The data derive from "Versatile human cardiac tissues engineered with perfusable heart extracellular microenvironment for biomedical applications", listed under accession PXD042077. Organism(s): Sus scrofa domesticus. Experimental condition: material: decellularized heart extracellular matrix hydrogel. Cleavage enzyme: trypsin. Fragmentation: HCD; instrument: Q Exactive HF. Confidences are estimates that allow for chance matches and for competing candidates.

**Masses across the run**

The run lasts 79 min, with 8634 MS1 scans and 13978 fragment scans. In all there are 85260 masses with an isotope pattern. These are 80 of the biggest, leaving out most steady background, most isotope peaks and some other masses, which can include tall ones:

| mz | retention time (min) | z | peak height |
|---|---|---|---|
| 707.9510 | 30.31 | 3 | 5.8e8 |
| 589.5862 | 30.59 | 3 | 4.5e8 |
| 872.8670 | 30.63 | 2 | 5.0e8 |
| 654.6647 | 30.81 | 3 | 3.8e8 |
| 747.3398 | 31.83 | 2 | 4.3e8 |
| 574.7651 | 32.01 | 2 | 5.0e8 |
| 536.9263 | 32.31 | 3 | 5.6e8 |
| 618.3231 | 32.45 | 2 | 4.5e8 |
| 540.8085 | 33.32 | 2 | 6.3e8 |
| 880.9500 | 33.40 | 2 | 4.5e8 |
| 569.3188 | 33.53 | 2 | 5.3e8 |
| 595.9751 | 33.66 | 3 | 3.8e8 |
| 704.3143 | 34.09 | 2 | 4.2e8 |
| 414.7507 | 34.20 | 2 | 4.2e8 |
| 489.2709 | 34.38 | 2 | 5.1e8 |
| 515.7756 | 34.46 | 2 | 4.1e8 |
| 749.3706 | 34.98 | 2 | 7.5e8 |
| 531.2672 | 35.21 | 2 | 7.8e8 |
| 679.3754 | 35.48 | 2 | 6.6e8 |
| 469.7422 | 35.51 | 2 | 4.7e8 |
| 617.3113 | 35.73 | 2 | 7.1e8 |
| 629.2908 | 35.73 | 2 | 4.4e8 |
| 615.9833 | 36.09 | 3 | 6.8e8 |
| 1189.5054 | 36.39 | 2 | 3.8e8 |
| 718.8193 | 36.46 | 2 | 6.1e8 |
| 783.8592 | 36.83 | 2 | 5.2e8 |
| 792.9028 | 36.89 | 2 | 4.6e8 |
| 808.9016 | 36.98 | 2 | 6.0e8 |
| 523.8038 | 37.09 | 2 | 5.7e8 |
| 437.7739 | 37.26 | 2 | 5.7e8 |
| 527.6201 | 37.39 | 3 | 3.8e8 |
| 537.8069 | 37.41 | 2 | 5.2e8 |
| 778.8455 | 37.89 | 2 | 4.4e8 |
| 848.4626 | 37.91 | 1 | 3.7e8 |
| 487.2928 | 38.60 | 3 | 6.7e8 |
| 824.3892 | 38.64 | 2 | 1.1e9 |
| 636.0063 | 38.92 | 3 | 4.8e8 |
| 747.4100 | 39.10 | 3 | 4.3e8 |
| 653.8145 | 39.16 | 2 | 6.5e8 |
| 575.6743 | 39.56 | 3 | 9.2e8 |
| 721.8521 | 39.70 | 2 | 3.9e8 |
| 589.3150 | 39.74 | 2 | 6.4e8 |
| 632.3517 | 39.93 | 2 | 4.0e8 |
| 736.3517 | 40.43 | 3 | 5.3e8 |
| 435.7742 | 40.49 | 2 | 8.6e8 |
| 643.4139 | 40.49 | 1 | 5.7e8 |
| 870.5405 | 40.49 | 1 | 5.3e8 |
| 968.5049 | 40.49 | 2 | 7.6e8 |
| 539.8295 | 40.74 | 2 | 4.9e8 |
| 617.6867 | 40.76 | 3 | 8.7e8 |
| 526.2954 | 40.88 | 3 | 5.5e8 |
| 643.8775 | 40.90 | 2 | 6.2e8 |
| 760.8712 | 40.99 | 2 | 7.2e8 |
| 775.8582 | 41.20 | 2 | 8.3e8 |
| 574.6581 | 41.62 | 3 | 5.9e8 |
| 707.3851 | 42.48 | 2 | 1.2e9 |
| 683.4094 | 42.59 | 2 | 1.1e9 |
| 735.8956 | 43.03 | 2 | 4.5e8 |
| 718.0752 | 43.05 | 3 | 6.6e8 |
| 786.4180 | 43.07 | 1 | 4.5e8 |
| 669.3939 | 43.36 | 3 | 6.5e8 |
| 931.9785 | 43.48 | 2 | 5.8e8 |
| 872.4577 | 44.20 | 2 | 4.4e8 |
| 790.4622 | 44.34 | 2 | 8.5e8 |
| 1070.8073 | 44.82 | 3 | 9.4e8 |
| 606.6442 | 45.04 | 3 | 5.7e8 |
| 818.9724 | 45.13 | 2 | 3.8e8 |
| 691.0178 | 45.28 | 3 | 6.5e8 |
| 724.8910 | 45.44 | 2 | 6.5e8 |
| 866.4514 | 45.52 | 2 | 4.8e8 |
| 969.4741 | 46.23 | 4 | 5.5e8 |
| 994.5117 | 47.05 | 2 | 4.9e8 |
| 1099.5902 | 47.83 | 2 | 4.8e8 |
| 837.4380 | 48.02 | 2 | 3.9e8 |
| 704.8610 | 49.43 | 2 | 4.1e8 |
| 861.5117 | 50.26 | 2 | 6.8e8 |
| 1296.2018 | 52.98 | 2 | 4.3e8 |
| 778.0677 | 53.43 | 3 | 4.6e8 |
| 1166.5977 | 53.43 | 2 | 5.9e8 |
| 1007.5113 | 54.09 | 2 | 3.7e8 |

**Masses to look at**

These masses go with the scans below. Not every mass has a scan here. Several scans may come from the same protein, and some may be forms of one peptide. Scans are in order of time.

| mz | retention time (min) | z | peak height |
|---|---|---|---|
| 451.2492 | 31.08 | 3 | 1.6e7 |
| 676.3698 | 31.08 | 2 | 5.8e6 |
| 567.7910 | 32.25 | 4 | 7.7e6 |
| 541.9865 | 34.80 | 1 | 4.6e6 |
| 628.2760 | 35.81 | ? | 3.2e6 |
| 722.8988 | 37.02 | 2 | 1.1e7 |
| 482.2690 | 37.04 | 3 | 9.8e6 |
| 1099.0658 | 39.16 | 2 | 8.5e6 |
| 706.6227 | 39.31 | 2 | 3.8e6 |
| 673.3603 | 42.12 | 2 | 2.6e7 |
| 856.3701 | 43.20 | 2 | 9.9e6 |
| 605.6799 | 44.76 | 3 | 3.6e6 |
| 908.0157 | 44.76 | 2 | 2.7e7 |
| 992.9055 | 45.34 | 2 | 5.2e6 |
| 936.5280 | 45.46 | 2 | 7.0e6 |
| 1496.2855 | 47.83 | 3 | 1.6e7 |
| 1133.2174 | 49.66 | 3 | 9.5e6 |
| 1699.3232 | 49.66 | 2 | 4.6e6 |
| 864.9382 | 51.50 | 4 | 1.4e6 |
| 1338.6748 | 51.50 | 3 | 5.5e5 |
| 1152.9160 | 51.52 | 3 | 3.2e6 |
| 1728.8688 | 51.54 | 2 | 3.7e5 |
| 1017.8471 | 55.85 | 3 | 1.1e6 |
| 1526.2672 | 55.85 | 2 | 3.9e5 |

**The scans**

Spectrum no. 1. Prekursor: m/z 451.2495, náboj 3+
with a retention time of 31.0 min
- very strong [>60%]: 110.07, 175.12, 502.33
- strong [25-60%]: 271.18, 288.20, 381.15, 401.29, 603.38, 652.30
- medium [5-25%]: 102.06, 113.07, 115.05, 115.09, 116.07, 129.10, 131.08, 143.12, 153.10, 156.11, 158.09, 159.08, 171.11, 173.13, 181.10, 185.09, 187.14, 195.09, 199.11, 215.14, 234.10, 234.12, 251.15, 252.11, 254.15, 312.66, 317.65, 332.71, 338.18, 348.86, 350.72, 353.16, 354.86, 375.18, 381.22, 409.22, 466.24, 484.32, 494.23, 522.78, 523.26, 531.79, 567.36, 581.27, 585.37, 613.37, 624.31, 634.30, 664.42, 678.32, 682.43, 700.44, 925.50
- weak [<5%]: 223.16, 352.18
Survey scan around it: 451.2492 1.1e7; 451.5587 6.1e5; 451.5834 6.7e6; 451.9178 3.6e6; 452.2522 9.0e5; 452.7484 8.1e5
Peaks accounted for: y4 at 502.33; Imm-H at 110.07; y1 at 175.12; b7 at 652.30; y2 at 288.20; y3 at 401.29; y5 at 603.38; internal HGGE at 381.15; y2-NH3 at 271.18; internal TI-CO at 187.14; internal PT-CO at 171.11; y6-H2O at 682.43; b4 at 409.22; internal HG at 195.09; a7 at 624.31; y6 at 700.44; a4 at 381.22; b6 at 523.26; b2 at 159.08; Imm-E at 102.06; internal LH at 251.15; a2 at 131.08; y10-H2O++ at 531.79; internal TI at 215.14; y1-NH3 at 158.09; y9-H2O at 925.50; y6++ at 350.72; b7-H2O at 634.30; internal PT-H2O at 181.10; b5 at 466.24; internal HGG at 252.11; internal PT at 199.11; y5-H2O at 585.37; internal SLH at 338.18; b8++ at 375.18; b3-H2O at 254.15; internal GG at 115.05; b7-H2O++ at 317.65; y4-H2O at 484.32; internal LH-CO at 223.16
Sequence: ASLHGGEPTTILR
Reliability: 0.99

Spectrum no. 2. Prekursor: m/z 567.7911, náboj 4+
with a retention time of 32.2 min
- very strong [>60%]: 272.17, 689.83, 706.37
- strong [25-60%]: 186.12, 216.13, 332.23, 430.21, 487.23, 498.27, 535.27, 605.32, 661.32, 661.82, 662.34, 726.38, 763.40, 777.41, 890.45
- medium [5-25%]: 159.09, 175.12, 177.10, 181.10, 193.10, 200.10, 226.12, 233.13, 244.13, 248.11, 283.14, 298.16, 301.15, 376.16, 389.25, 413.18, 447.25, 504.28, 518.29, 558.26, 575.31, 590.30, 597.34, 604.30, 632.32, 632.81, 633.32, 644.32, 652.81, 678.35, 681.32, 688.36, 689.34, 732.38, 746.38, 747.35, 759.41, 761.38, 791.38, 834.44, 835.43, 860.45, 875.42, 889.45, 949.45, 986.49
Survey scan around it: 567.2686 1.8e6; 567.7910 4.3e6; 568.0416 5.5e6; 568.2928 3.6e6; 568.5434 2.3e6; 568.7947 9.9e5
Peaks accounted for: nothing assigned
Sequence: no confident match

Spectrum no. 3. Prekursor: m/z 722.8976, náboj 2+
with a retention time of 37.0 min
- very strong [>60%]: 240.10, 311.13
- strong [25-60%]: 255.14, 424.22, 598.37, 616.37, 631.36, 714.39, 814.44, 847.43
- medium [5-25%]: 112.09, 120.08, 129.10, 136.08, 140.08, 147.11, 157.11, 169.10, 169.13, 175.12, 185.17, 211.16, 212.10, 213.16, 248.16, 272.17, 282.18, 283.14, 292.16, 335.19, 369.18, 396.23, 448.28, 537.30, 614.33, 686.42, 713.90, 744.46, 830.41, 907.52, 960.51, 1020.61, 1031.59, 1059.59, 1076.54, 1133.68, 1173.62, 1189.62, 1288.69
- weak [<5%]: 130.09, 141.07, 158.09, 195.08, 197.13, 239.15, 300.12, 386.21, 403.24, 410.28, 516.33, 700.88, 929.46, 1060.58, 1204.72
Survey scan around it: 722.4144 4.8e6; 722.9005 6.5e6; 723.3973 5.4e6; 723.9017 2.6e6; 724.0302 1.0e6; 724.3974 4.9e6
Peaks accounted for: y5 at 598.37; precursor-NH3++ at 714.39; b7 at 847.43; b7++ at 424.22; b5 at 631.36; y2-NH3 at 255.14; y7 at 814.44; internal NP at 212.10; y2 at 272.17; b10 at 1173.62; y1 at 175.12; y11 at 1288.69; b5-NH3 at 614.33; internal VL at 213.16; Imm-R-NH3 at 112.09; y1-H2O at 157.11; b8 at 960.51; b9 at 1059.59; y10 at 1189.62; internal VL-CO at 185.17; precursor-H2O++ at 713.90; b7-NH3 at 830.41; Imm-F at 120.08; a9 at 1031.59; y9 at 1076.54; y1-NH3 at 158.09; y3 at 386.21; b2-NH3 at 239.15; b4 at 516.33; y8 at 929.46
Sequence: RVLFDTDLVNPR
Reliability: 0.99

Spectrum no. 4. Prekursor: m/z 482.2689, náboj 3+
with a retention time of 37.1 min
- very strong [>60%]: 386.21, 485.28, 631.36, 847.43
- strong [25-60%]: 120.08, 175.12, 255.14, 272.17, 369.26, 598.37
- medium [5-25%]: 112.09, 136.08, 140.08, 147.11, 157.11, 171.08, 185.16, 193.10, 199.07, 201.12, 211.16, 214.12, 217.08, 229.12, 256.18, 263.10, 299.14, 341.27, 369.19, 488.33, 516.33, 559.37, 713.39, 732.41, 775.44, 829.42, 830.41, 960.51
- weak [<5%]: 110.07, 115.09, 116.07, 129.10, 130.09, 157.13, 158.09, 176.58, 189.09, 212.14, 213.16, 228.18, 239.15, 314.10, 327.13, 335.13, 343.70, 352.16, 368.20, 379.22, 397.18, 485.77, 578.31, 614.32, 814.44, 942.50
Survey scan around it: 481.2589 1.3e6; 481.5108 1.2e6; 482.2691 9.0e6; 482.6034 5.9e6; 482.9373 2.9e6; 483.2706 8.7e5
Same neutral mass as scan 3, at another charge and at about the same time. Shared peaks include scan 3's b5, b7, b8, y1, y2, y3, y5 and y7.
Peaks accounted for: y4 at 485.28; b7 at 847.43; y3 at 386.21; b5 at 631.36; b2-NH3++ at 120.08; y5 at 598.37; b3 at 369.26; y2-NH3 at 255.14; y1 at 175.12; y2 at 272.17; b4 at 516.33; y3-NH3 at 369.19; y6 at 713.39; internal DL-CO at 201.12; a3 at 341.27; a4 at 488.33; b7-H2O at 829.42; internal VL-CO at 185.16; internal DT at 217.08; internal DT-H2O at 199.07; internal FD at 263.10; b8 at 960.51; b2 at 256.18; y1-H2O at 157.11; b6 at 732.41; Imm-R-NH3 at 112.09; internal DL at 229.12; internal VN at 214.12; internal DT-CO at 189.09; y1-NH3 at 158.09; y7 at 814.44; a2 at 228.18; b2-NH3 at 239.15; y3-H2O at 368.20; b10-H2O++ at 578.31; internal VL at 213.16; b8-H2O at 942.50
Sequence: RVLFDTDLVNPR
Reliability: 0.99

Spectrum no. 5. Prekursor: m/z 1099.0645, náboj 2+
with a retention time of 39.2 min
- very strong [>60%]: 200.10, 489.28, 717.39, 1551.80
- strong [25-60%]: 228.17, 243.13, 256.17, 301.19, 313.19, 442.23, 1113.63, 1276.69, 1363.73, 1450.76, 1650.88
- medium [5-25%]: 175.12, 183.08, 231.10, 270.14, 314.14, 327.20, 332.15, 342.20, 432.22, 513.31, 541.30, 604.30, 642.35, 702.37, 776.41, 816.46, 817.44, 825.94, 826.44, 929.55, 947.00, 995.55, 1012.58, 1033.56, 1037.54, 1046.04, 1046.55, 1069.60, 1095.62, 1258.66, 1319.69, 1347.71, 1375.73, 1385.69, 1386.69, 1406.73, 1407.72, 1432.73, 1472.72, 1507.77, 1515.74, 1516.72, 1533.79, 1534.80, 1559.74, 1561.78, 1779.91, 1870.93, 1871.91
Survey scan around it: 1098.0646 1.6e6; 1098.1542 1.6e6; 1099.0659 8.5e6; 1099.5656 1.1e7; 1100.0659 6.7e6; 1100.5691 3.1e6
Peaks accounted for: a2 at 228.17; b2 at 256.17; y12 M+1 at 1386.69; y12 at 1385.69; y17 at 1870.93; y14 at 1559.74; b3 at 327.20; y1 at 175.12; y13 at 1472.72; y4 at 432.22
Sequence: [Carbamidomethyl]-VVAPTISSPVC[Carbamidomethyl]QEQLVEAGR
Reliability: 0.35

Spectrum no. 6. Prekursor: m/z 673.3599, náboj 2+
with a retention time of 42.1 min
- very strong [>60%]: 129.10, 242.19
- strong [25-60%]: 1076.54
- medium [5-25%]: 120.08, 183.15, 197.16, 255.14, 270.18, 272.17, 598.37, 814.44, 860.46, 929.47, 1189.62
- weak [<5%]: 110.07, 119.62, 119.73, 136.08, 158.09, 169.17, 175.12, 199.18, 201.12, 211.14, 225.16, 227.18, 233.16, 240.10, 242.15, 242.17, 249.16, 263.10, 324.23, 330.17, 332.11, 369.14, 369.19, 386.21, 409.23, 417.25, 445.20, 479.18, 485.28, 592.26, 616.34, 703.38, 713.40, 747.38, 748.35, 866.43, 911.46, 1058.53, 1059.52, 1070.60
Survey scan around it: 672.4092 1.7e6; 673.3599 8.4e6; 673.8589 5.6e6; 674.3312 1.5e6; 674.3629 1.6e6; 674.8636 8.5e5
Compared with scan 3, this peptide measures about 99.08 Da lighter. Shared peaks include scan 3's y1, y2, y3, y5, y7, y8, y9 and y10. Shifted by that mass: that scan's b4 to 417.25 (b3 here), b7 to 748.35 (b6 here).
Peaks accounted for: a1 at 129.10; a2 at 242.19; y9 at 1076.54; b2 at 270.18; y7 at 814.44; y5 at 598.37; y8 at 929.47; y2 at 272.17; y10 at 1189.62; Imm-F at 120.08; y2-NH3 at 255.14; y3 at 386.21; y1 at 175.12; y6 at 713.40; y4 at 485.28; y3-NH3 at 369.19; y9-H2O at 1058.53; internal FDTD at 479.18; internal FD at 263.10; b6 at 748.35; internal DTD at 332.11; y9-NH3 at 1059.52; y1-NH3 at 158.09; b3 at 417.25; y8-H2O at 911.46; internal TDL at 330.17; internal DTDL at 445.20
Sequence: [Carbamidomethyl]-VLFDTDLVNPR
Reliability: 0.75

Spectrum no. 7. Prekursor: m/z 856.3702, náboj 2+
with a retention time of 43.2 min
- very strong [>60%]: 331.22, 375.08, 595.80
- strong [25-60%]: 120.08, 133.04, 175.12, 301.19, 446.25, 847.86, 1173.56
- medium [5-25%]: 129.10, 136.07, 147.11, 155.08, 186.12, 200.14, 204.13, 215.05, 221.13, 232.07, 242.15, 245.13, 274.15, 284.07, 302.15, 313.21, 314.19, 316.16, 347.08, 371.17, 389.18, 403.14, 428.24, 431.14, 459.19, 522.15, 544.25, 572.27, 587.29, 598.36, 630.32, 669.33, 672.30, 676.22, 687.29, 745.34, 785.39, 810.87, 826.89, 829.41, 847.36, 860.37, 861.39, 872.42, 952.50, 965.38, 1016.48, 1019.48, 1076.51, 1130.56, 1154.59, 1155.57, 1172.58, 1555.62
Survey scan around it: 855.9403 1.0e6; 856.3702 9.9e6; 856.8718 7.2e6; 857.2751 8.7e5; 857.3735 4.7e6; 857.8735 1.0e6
Peaks accounted for: nothing assigned
Sequence: none found

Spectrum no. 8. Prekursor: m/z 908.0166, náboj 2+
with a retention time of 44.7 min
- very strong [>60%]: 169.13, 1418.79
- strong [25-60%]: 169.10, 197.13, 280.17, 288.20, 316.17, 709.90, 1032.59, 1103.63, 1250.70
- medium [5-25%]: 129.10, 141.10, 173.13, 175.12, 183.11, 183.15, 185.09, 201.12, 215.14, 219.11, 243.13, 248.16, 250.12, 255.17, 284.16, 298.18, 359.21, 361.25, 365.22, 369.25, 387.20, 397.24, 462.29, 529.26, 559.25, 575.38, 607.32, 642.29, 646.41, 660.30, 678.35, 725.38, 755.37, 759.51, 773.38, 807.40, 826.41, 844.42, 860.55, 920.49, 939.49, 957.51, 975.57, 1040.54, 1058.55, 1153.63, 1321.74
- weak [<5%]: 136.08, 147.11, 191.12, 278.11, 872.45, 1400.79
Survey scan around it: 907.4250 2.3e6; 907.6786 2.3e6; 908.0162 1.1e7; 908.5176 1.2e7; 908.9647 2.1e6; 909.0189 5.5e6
Peaks accounted for: y14 at 1418.79; internal PV-CO at 169.13; y14++ at 709.90; b3-H2O at 280.17; y10 at 1032.59; internal PV at 197.13; y11 at 1103.63; internal PA at 169.10; internal PAF at 316.17; y12 at 1250.70; a4 at 369.25; internal SPV at 284.16; b3 at 298.18; y6 at 646.41; y4 at 462.29; internal PAFA at 387.20; internal PAFAGD at 559.25; internal PA-CO at 141.10; y2 at 248.16; y8 at 860.55; y13 at 1321.74; b4 at 397.24; b2 at 201.12; y5 at 575.38; a2 at 173.13; internal SP at 185.09; internal TI at 215.14; y9 at 975.57; y3 at 361.25; b2-H2O at 183.11; y1-H2O at 129.10; internal PVPA at 365.22; internal AF at 219.11; internal AF-CO at 191.12; y1 at 147.11
Sequence: ISPVPAFAGDTIALTITK
Reliability: 0.99

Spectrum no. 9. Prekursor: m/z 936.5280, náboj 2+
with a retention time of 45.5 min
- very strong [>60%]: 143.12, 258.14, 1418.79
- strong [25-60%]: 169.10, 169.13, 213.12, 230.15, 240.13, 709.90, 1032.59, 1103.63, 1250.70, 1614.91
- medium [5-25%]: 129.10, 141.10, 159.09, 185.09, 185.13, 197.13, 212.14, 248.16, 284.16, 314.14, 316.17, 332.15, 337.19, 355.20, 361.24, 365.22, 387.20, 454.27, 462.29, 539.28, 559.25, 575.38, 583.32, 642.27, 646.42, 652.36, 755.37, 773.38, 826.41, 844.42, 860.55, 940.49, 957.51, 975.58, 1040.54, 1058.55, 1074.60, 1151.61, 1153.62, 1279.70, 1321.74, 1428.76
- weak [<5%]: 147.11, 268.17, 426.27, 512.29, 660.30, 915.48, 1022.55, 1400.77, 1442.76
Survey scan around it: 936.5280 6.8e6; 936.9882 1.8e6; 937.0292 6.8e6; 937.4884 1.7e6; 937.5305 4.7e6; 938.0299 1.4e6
Compared with scan 8, the neutral mass is about 57.02 Da heavier. Recurring here: that scan's y8, y9, y10, y11, y12, y13, y14 and y14++. Moved by the same mass: scan 8's b2 to 258.14, b3 to 355.20, b4 to 454.27.
Peaks accounted for: y14 at 1418.79; a1 at 143.12; b2 at 258.14; y14++ at 709.90; internal PV-CO at 169.13; a2 at 230.15; b2-H2O at 240.13; y10 at 1032.59; y11 at 1103.63; y16 at 1614.91; y12 at 1250.70; internal PA at 169.10; internal PAF at 316.17; internal PV at 197.13; y6 at 646.42; b3-H2O at 337.19; y8 at 860.55; internal PAFAGD at 559.25; b4 at 454.27; internal PAFA at 387.20; y4 at 462.29; y13 at 1321.74; internal PA-CO at 141.10; y2 at 248.16; y1-H2O at 129.10; internal PVPA at 365.22; internal IA at 185.13; internal SPV at 284.16; internal SP at 185.09; y3 at 361.24; y9 at 975.58; b3 at 355.20; y13-H2O++ at 652.36; internal PVPAFA at 583.32; internal PVPAF at 512.29; y14-H2O at 1400.77; a4 at 426.27; internal VPA at 268.17; y1 at 147.11
Sequence: [Carbamidomethyl]-ISPVPAFAGDTIALTITK
Reliability: 0.75

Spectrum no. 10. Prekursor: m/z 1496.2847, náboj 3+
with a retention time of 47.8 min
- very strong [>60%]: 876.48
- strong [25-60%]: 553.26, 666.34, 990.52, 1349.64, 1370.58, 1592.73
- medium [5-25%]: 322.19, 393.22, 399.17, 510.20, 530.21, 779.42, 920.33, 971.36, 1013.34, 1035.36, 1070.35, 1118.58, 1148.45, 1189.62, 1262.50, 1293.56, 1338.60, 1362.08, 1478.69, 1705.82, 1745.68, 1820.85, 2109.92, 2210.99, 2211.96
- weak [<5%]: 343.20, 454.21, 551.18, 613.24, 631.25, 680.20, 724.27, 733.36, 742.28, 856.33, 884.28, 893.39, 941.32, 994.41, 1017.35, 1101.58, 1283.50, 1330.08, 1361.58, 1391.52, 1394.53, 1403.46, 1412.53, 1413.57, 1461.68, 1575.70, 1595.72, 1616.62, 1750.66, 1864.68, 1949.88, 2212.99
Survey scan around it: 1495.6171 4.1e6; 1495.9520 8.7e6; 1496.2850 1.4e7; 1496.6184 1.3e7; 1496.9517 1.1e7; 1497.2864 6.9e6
Peaks accounted for: nothing assigned
Sequence: unknown

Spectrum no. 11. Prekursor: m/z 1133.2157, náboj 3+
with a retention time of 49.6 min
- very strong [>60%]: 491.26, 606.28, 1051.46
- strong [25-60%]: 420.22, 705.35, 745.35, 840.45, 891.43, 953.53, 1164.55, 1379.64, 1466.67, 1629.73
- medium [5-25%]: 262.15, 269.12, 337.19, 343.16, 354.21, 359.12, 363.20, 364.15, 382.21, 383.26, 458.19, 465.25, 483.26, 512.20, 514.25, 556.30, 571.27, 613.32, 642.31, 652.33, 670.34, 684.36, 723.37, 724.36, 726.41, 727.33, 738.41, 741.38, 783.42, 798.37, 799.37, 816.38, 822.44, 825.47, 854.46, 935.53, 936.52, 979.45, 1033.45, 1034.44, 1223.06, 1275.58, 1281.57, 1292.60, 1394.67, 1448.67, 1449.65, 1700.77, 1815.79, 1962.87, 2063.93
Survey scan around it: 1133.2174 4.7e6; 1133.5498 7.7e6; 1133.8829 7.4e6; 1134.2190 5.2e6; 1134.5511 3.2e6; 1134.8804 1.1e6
Peaks accounted for: y9 at 1051.46; y5 at 491.26; y6 at 606.28; y8 at 891.43; y10 at 1164.55; y13 at 1466.67; y7 at 705.35; y4 at 420.22; b9 at 953.53; y12 at 1379.64; b8 at 840.45; y14 at 1629.73; y11 at 1292.60; internal PNG at 269.12; y15 at 1700.77; y2 at 262.15; y16 at 1815.79; internal TFD at 364.15; internal QDD at 359.12; internal GLPN at 382.21; y9-NH3 at 1034.44; b9-H2O at 935.53; y3 at 363.20; b7 at 783.42; internal VQDD at 458.19; b6 at 670.34; y11-NH3 at 1275.58; b8-H2O at 822.44; b6-H2O at 652.33; internal PNGLT at 483.26; y18 at 2063.93; y22++ at 1223.06; y13-H2O at 1448.67; y17 at 1962.87; y13-NH3 at 1449.65; internal VQD at 343.16; y9-H2O at 1033.45
Sequence: VLVQDDLGLPNGLTFDAYSSQLC[Carbamidomethyl]WVDAGTSR
Reliability: 0.99

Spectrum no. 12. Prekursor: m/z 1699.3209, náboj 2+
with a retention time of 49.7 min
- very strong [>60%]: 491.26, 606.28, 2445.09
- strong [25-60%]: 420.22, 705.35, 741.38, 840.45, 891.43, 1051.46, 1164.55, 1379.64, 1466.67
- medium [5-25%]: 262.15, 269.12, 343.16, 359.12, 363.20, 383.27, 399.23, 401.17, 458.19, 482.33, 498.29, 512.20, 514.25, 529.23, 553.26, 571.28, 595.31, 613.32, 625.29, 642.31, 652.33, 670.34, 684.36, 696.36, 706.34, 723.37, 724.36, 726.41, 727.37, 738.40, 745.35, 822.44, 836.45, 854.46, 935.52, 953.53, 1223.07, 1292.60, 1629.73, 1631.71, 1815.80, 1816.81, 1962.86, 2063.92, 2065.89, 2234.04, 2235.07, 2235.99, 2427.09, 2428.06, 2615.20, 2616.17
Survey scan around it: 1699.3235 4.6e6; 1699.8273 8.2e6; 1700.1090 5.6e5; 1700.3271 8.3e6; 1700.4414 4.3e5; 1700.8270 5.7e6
Same neutral mass as scan 11, at another charge and at about the same time. Recurring here: that scan's y11, y12, y13, y14, y16, y17, y18 and y22++.
Peaks accounted for: y5 at 491.26; y22 at 2445.09; y6 at 606.28; y9 at 1051.46; y13 at 1466.67; y4 at 420.22; y8 at 891.43; b8 at 840.45; y7 at 705.35; y12 at 1379.64; y10 at 1164.55; y18 at 2063.92; y16 M+1 at 1816.81; b9 at 953.53; y14 at 1629.73; y16 at 1815.80; internal QDD at 359.12; internal VQDD at 458.19; b6 at 670.34; y11 at 1292.60; b8-H2O at 822.44; y17 at 1962.86; b6-H2O at 652.33; y2 at 262.15; y20 at 2234.04; y22++ at 1223.07; y24 at 2615.20; internal PNG at 269.12; b9-H2O at 935.52; internal VQD at 343.16; internal DDLG at 401.17; internal DLGL at 399.23; y22-H2O at 2427.09; y3 at 363.20
Sequence: VLVQDDLGLPNGLTFDAYSSQLC[Carbamidomethyl]WVDAGTSR
Reliability: 0.99

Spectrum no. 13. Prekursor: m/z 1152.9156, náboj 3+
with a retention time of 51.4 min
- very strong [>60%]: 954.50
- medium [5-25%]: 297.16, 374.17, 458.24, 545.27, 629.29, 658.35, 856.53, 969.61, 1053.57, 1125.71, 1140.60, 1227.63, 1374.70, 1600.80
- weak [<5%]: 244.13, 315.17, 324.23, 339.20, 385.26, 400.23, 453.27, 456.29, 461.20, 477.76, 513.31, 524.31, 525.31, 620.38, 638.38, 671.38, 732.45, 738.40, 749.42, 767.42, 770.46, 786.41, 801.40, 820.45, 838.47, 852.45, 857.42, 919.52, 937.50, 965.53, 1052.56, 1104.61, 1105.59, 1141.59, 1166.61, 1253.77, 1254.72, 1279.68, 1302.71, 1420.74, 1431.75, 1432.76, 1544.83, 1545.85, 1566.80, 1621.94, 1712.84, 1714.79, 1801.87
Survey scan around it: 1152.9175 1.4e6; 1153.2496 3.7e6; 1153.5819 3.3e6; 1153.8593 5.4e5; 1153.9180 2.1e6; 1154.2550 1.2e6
Peaks accounted for: y9 at 954.50; y15 at 1600.80; y5 at 545.27; y12 at 1227.63; y4 at 458.24; b4-H2O at 297.16; y11 at 1140.60; y10 at 1053.57; y13 at 1374.70; y6 at 658.35; internal PEF at 374.17; internal PLLEA at 524.31; b13 at 1279.68; y7 at 786.41; b8-H2O at 749.42; internal PLLE at 453.27; y9++ at 477.76; b3 at 244.13; internal PEFS at 461.20; b8 at 767.42; y17 at 1801.87; b7-H2O at 620.38; b12 at 1166.61; b7 at 638.38; b9-H2O at 820.45; b6 at 525.31; b4 at 315.17; b10-H2O at 919.52; b11 at 1052.56; b9 at 838.47; b15-NH3 at 1420.74; internal PLL at 324.23; b16-H2O at 1566.80
Sequence: AATAPLLEAVDNLSAFASNPEFSSVPAQISPEGR
Reliability: 0.99

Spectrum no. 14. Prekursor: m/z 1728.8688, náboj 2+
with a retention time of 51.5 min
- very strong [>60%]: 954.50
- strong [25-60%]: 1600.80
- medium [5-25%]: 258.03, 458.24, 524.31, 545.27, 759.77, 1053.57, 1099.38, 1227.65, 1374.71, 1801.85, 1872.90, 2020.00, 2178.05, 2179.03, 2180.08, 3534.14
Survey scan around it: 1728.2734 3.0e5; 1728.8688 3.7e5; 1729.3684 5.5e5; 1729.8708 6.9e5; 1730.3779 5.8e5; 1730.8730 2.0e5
Same neutral mass as scan 13, at another charge and at about the same time. Recurring here: scan 13's y4, y5, y9, y10, y12, y13, y15 and y17.
Peaks accounted for: y9 at 954.50; y15 at 1600.80; y4 at 458.24; y5 at 545.27; y13 at 1374.71; y12 at 1227.65; y18 at 1872.90; y17 at 1801.85; y10 at 1053.57; y21 at 2178.05; internal PLLEA at 524.31; y19 at 2020.00
Sequence: AATAPLLEAVDNLSAFASNPEFSSVPAQISPEGR
Reliability: 0.90

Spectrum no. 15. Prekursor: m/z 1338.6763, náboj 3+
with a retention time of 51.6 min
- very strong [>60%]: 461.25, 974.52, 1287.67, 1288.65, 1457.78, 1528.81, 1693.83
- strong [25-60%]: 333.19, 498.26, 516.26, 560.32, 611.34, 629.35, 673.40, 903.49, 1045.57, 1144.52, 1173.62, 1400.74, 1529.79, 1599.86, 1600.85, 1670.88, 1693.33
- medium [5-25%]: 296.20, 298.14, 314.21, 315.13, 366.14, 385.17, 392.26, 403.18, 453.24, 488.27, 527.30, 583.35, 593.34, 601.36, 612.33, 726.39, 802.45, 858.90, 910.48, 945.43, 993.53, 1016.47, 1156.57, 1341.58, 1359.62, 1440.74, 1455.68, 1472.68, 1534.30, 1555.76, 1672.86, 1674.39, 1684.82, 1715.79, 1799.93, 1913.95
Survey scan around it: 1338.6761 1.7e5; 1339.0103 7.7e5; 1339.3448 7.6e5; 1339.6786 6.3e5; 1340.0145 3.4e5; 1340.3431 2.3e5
Peaks accounted for: y14 at 1457.78; y12 at 1287.67; y33++ M+1 at 1693.83; y15 at 1528.81; y4 at 461.25; y9 at 974.52; y8 at 903.49; y10 at 1045.57; y16 at 1599.86; b5 at 516.26; b5-H2O at 498.26; y11 at 1173.62; b6 at 629.35; y3 at 333.19; y5 at 560.32; y17 at 1670.88; y6 at 673.40; b6-H2O at 611.34; y13 at 1400.74; y33++ at 1693.33; internal LSDS at 403.18; y19 at 1913.95; y7 at 802.45; y33-NH3++ at 1684.82; y18 at 1799.93; b3-H2O at 296.20; y14-NH3 at 1440.74; a6 at 601.36; b15-H2O at 1555.76; b3 at 314.21; b10-H2O at 993.53; a5 at 488.27; b9 at 910.48; b7 at 726.39; internal NEA at 315.13
Sequence: LLSDSLPPSTGTFQEAQSQLNEAAAGLNQAATELVQASR
Reliability: 0.99

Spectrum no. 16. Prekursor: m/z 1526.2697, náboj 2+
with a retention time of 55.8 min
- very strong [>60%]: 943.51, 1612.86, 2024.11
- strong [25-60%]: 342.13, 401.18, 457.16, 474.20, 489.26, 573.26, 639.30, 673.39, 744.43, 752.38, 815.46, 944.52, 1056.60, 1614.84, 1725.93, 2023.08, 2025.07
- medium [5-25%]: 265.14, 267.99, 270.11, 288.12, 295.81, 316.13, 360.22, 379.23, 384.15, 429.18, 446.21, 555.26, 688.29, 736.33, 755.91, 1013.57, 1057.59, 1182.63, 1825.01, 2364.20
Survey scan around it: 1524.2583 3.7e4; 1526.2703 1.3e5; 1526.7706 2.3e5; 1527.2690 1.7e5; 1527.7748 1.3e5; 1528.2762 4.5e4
Peaks accounted for: y11 at 943.51; y17 at 1612.86; y18 at 1725.93; y9 at 815.46; internal DPE at 342.13; y21 at 2023.08; b4 at 474.20; b5 at 573.26; y5 at 489.26; y12 at 1056.60; y8 at 744.43; y7 at 673.39; internal PEDPTV at 639.30; internal DPED at 457.16; internal WVD at 401.18; b5-H2O at 555.26; b6 at 688.29; y24 at 2364.20; y19 at 1825.01; y24++ at 1182.63; y4 at 360.22; internal EW at 316.13; b3-H2O at 270.11; b3 at 288.12
Sequence: GTEWVDPEDPTVIAENELLGAAAAIEAAAK
Reliability: 0.99

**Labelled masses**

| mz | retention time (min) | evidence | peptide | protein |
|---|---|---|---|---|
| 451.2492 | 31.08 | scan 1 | ASLHGGEPTTILR | Nidogen-1 (A0A8D0Z7S0) |
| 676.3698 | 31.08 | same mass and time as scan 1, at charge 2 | ASLHGGEPTTILR | Nidogen-1 (A0A8D0Z7S0) |
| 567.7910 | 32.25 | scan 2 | unassigned | - |
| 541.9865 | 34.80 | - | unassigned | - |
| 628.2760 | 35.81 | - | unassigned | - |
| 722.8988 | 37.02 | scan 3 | RVLFDTDLVNPR | Nidogen-1 (A0A8D0Z7S0) |
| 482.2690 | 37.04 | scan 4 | RVLFDTDLVNPR | Nidogen-1 (A0A8D0Z7S0) |
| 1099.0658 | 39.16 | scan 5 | [Carbamidomethyl]-VVAPTISSPVC[Carbamidomethyl]QEQLVEAGR (only a guess) | Talin-1 (A0A480QBY4), if the peptide is right |
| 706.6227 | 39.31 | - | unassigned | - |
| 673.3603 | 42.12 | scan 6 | [Carbamidomethyl]-VLFDTDLVNPR (uncertain) | Nidogen-1 (A0A8D0Z7S0), if the peptide is right |
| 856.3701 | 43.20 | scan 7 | unassigned | - |
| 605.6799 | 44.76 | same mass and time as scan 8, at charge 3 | ISPVPAFAGDTIALTITK | FBLN2 |
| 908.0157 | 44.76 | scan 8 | ISPVPAFAGDTIALTITK | FBLN2 |
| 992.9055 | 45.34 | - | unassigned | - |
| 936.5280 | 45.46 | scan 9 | [Carbamidomethyl]-ISPVPAFAGDTIALTITK (uncertain) | FBLN2, if the peptide is right |
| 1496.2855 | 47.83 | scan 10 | unassigned | - |
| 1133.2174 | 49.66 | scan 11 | VLVQDDLGLPNGLTFDAYSSQLC[Carbamidomethyl]WVDAGTSR | Nidogen-1 (A0A8D0Z7S0) |
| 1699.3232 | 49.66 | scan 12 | VLVQDDLGLPNGLTFDAYSSQLC[Carbamidomethyl]WVDAGTSR | Nidogen-1 (A0A8D0Z7S0) |
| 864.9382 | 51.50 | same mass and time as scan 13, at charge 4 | AATAPLLEAVDNLSAFASNPEFSSVPAQISPEGR | Talin-1 (A0A480QBY4) |
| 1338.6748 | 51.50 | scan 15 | LLSDSLPPSTGTFQEAQSQLNEAAAGLNQAATELVQASR | Talin-1 (A0A480QBY4) |
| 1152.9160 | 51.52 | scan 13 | AATAPLLEAVDNLSAFASNPEFSSVPAQISPEGR | Talin-1 (A0A480QBY4) |
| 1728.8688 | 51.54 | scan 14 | AATAPLLEAVDNLSAFASNPEFSSVPAQISPEGR | Talin-1 (A0A480QBY4) |
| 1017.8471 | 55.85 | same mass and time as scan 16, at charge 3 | GTEWVDPEDPTVIAENELLGAAAAIEAAAK | Talin-1 (A0A480QBY4) |
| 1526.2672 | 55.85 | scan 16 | GTEWVDPEDPTVIAENELLGAAAAIEAAAK | Talin-1 (A0A480QBY4) |

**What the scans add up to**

- Scans 1, 3, 4, 11 and 12: 3 peptides of Nidogen-1 (A0A8D0Z7S0). These scans cover residues 999-1011, 1050-1061 and 1096-1126 of its 1241 residues. Scan 6 may belong here too.
- Scans 13, 14, 15 and 16: 3 peptides of Talin-1 (A0A480QBY4). These scans cover residues 1223-1261, 1560-1593 and 2292-2321 of its 2541 residues. Scan 5 may belong here too.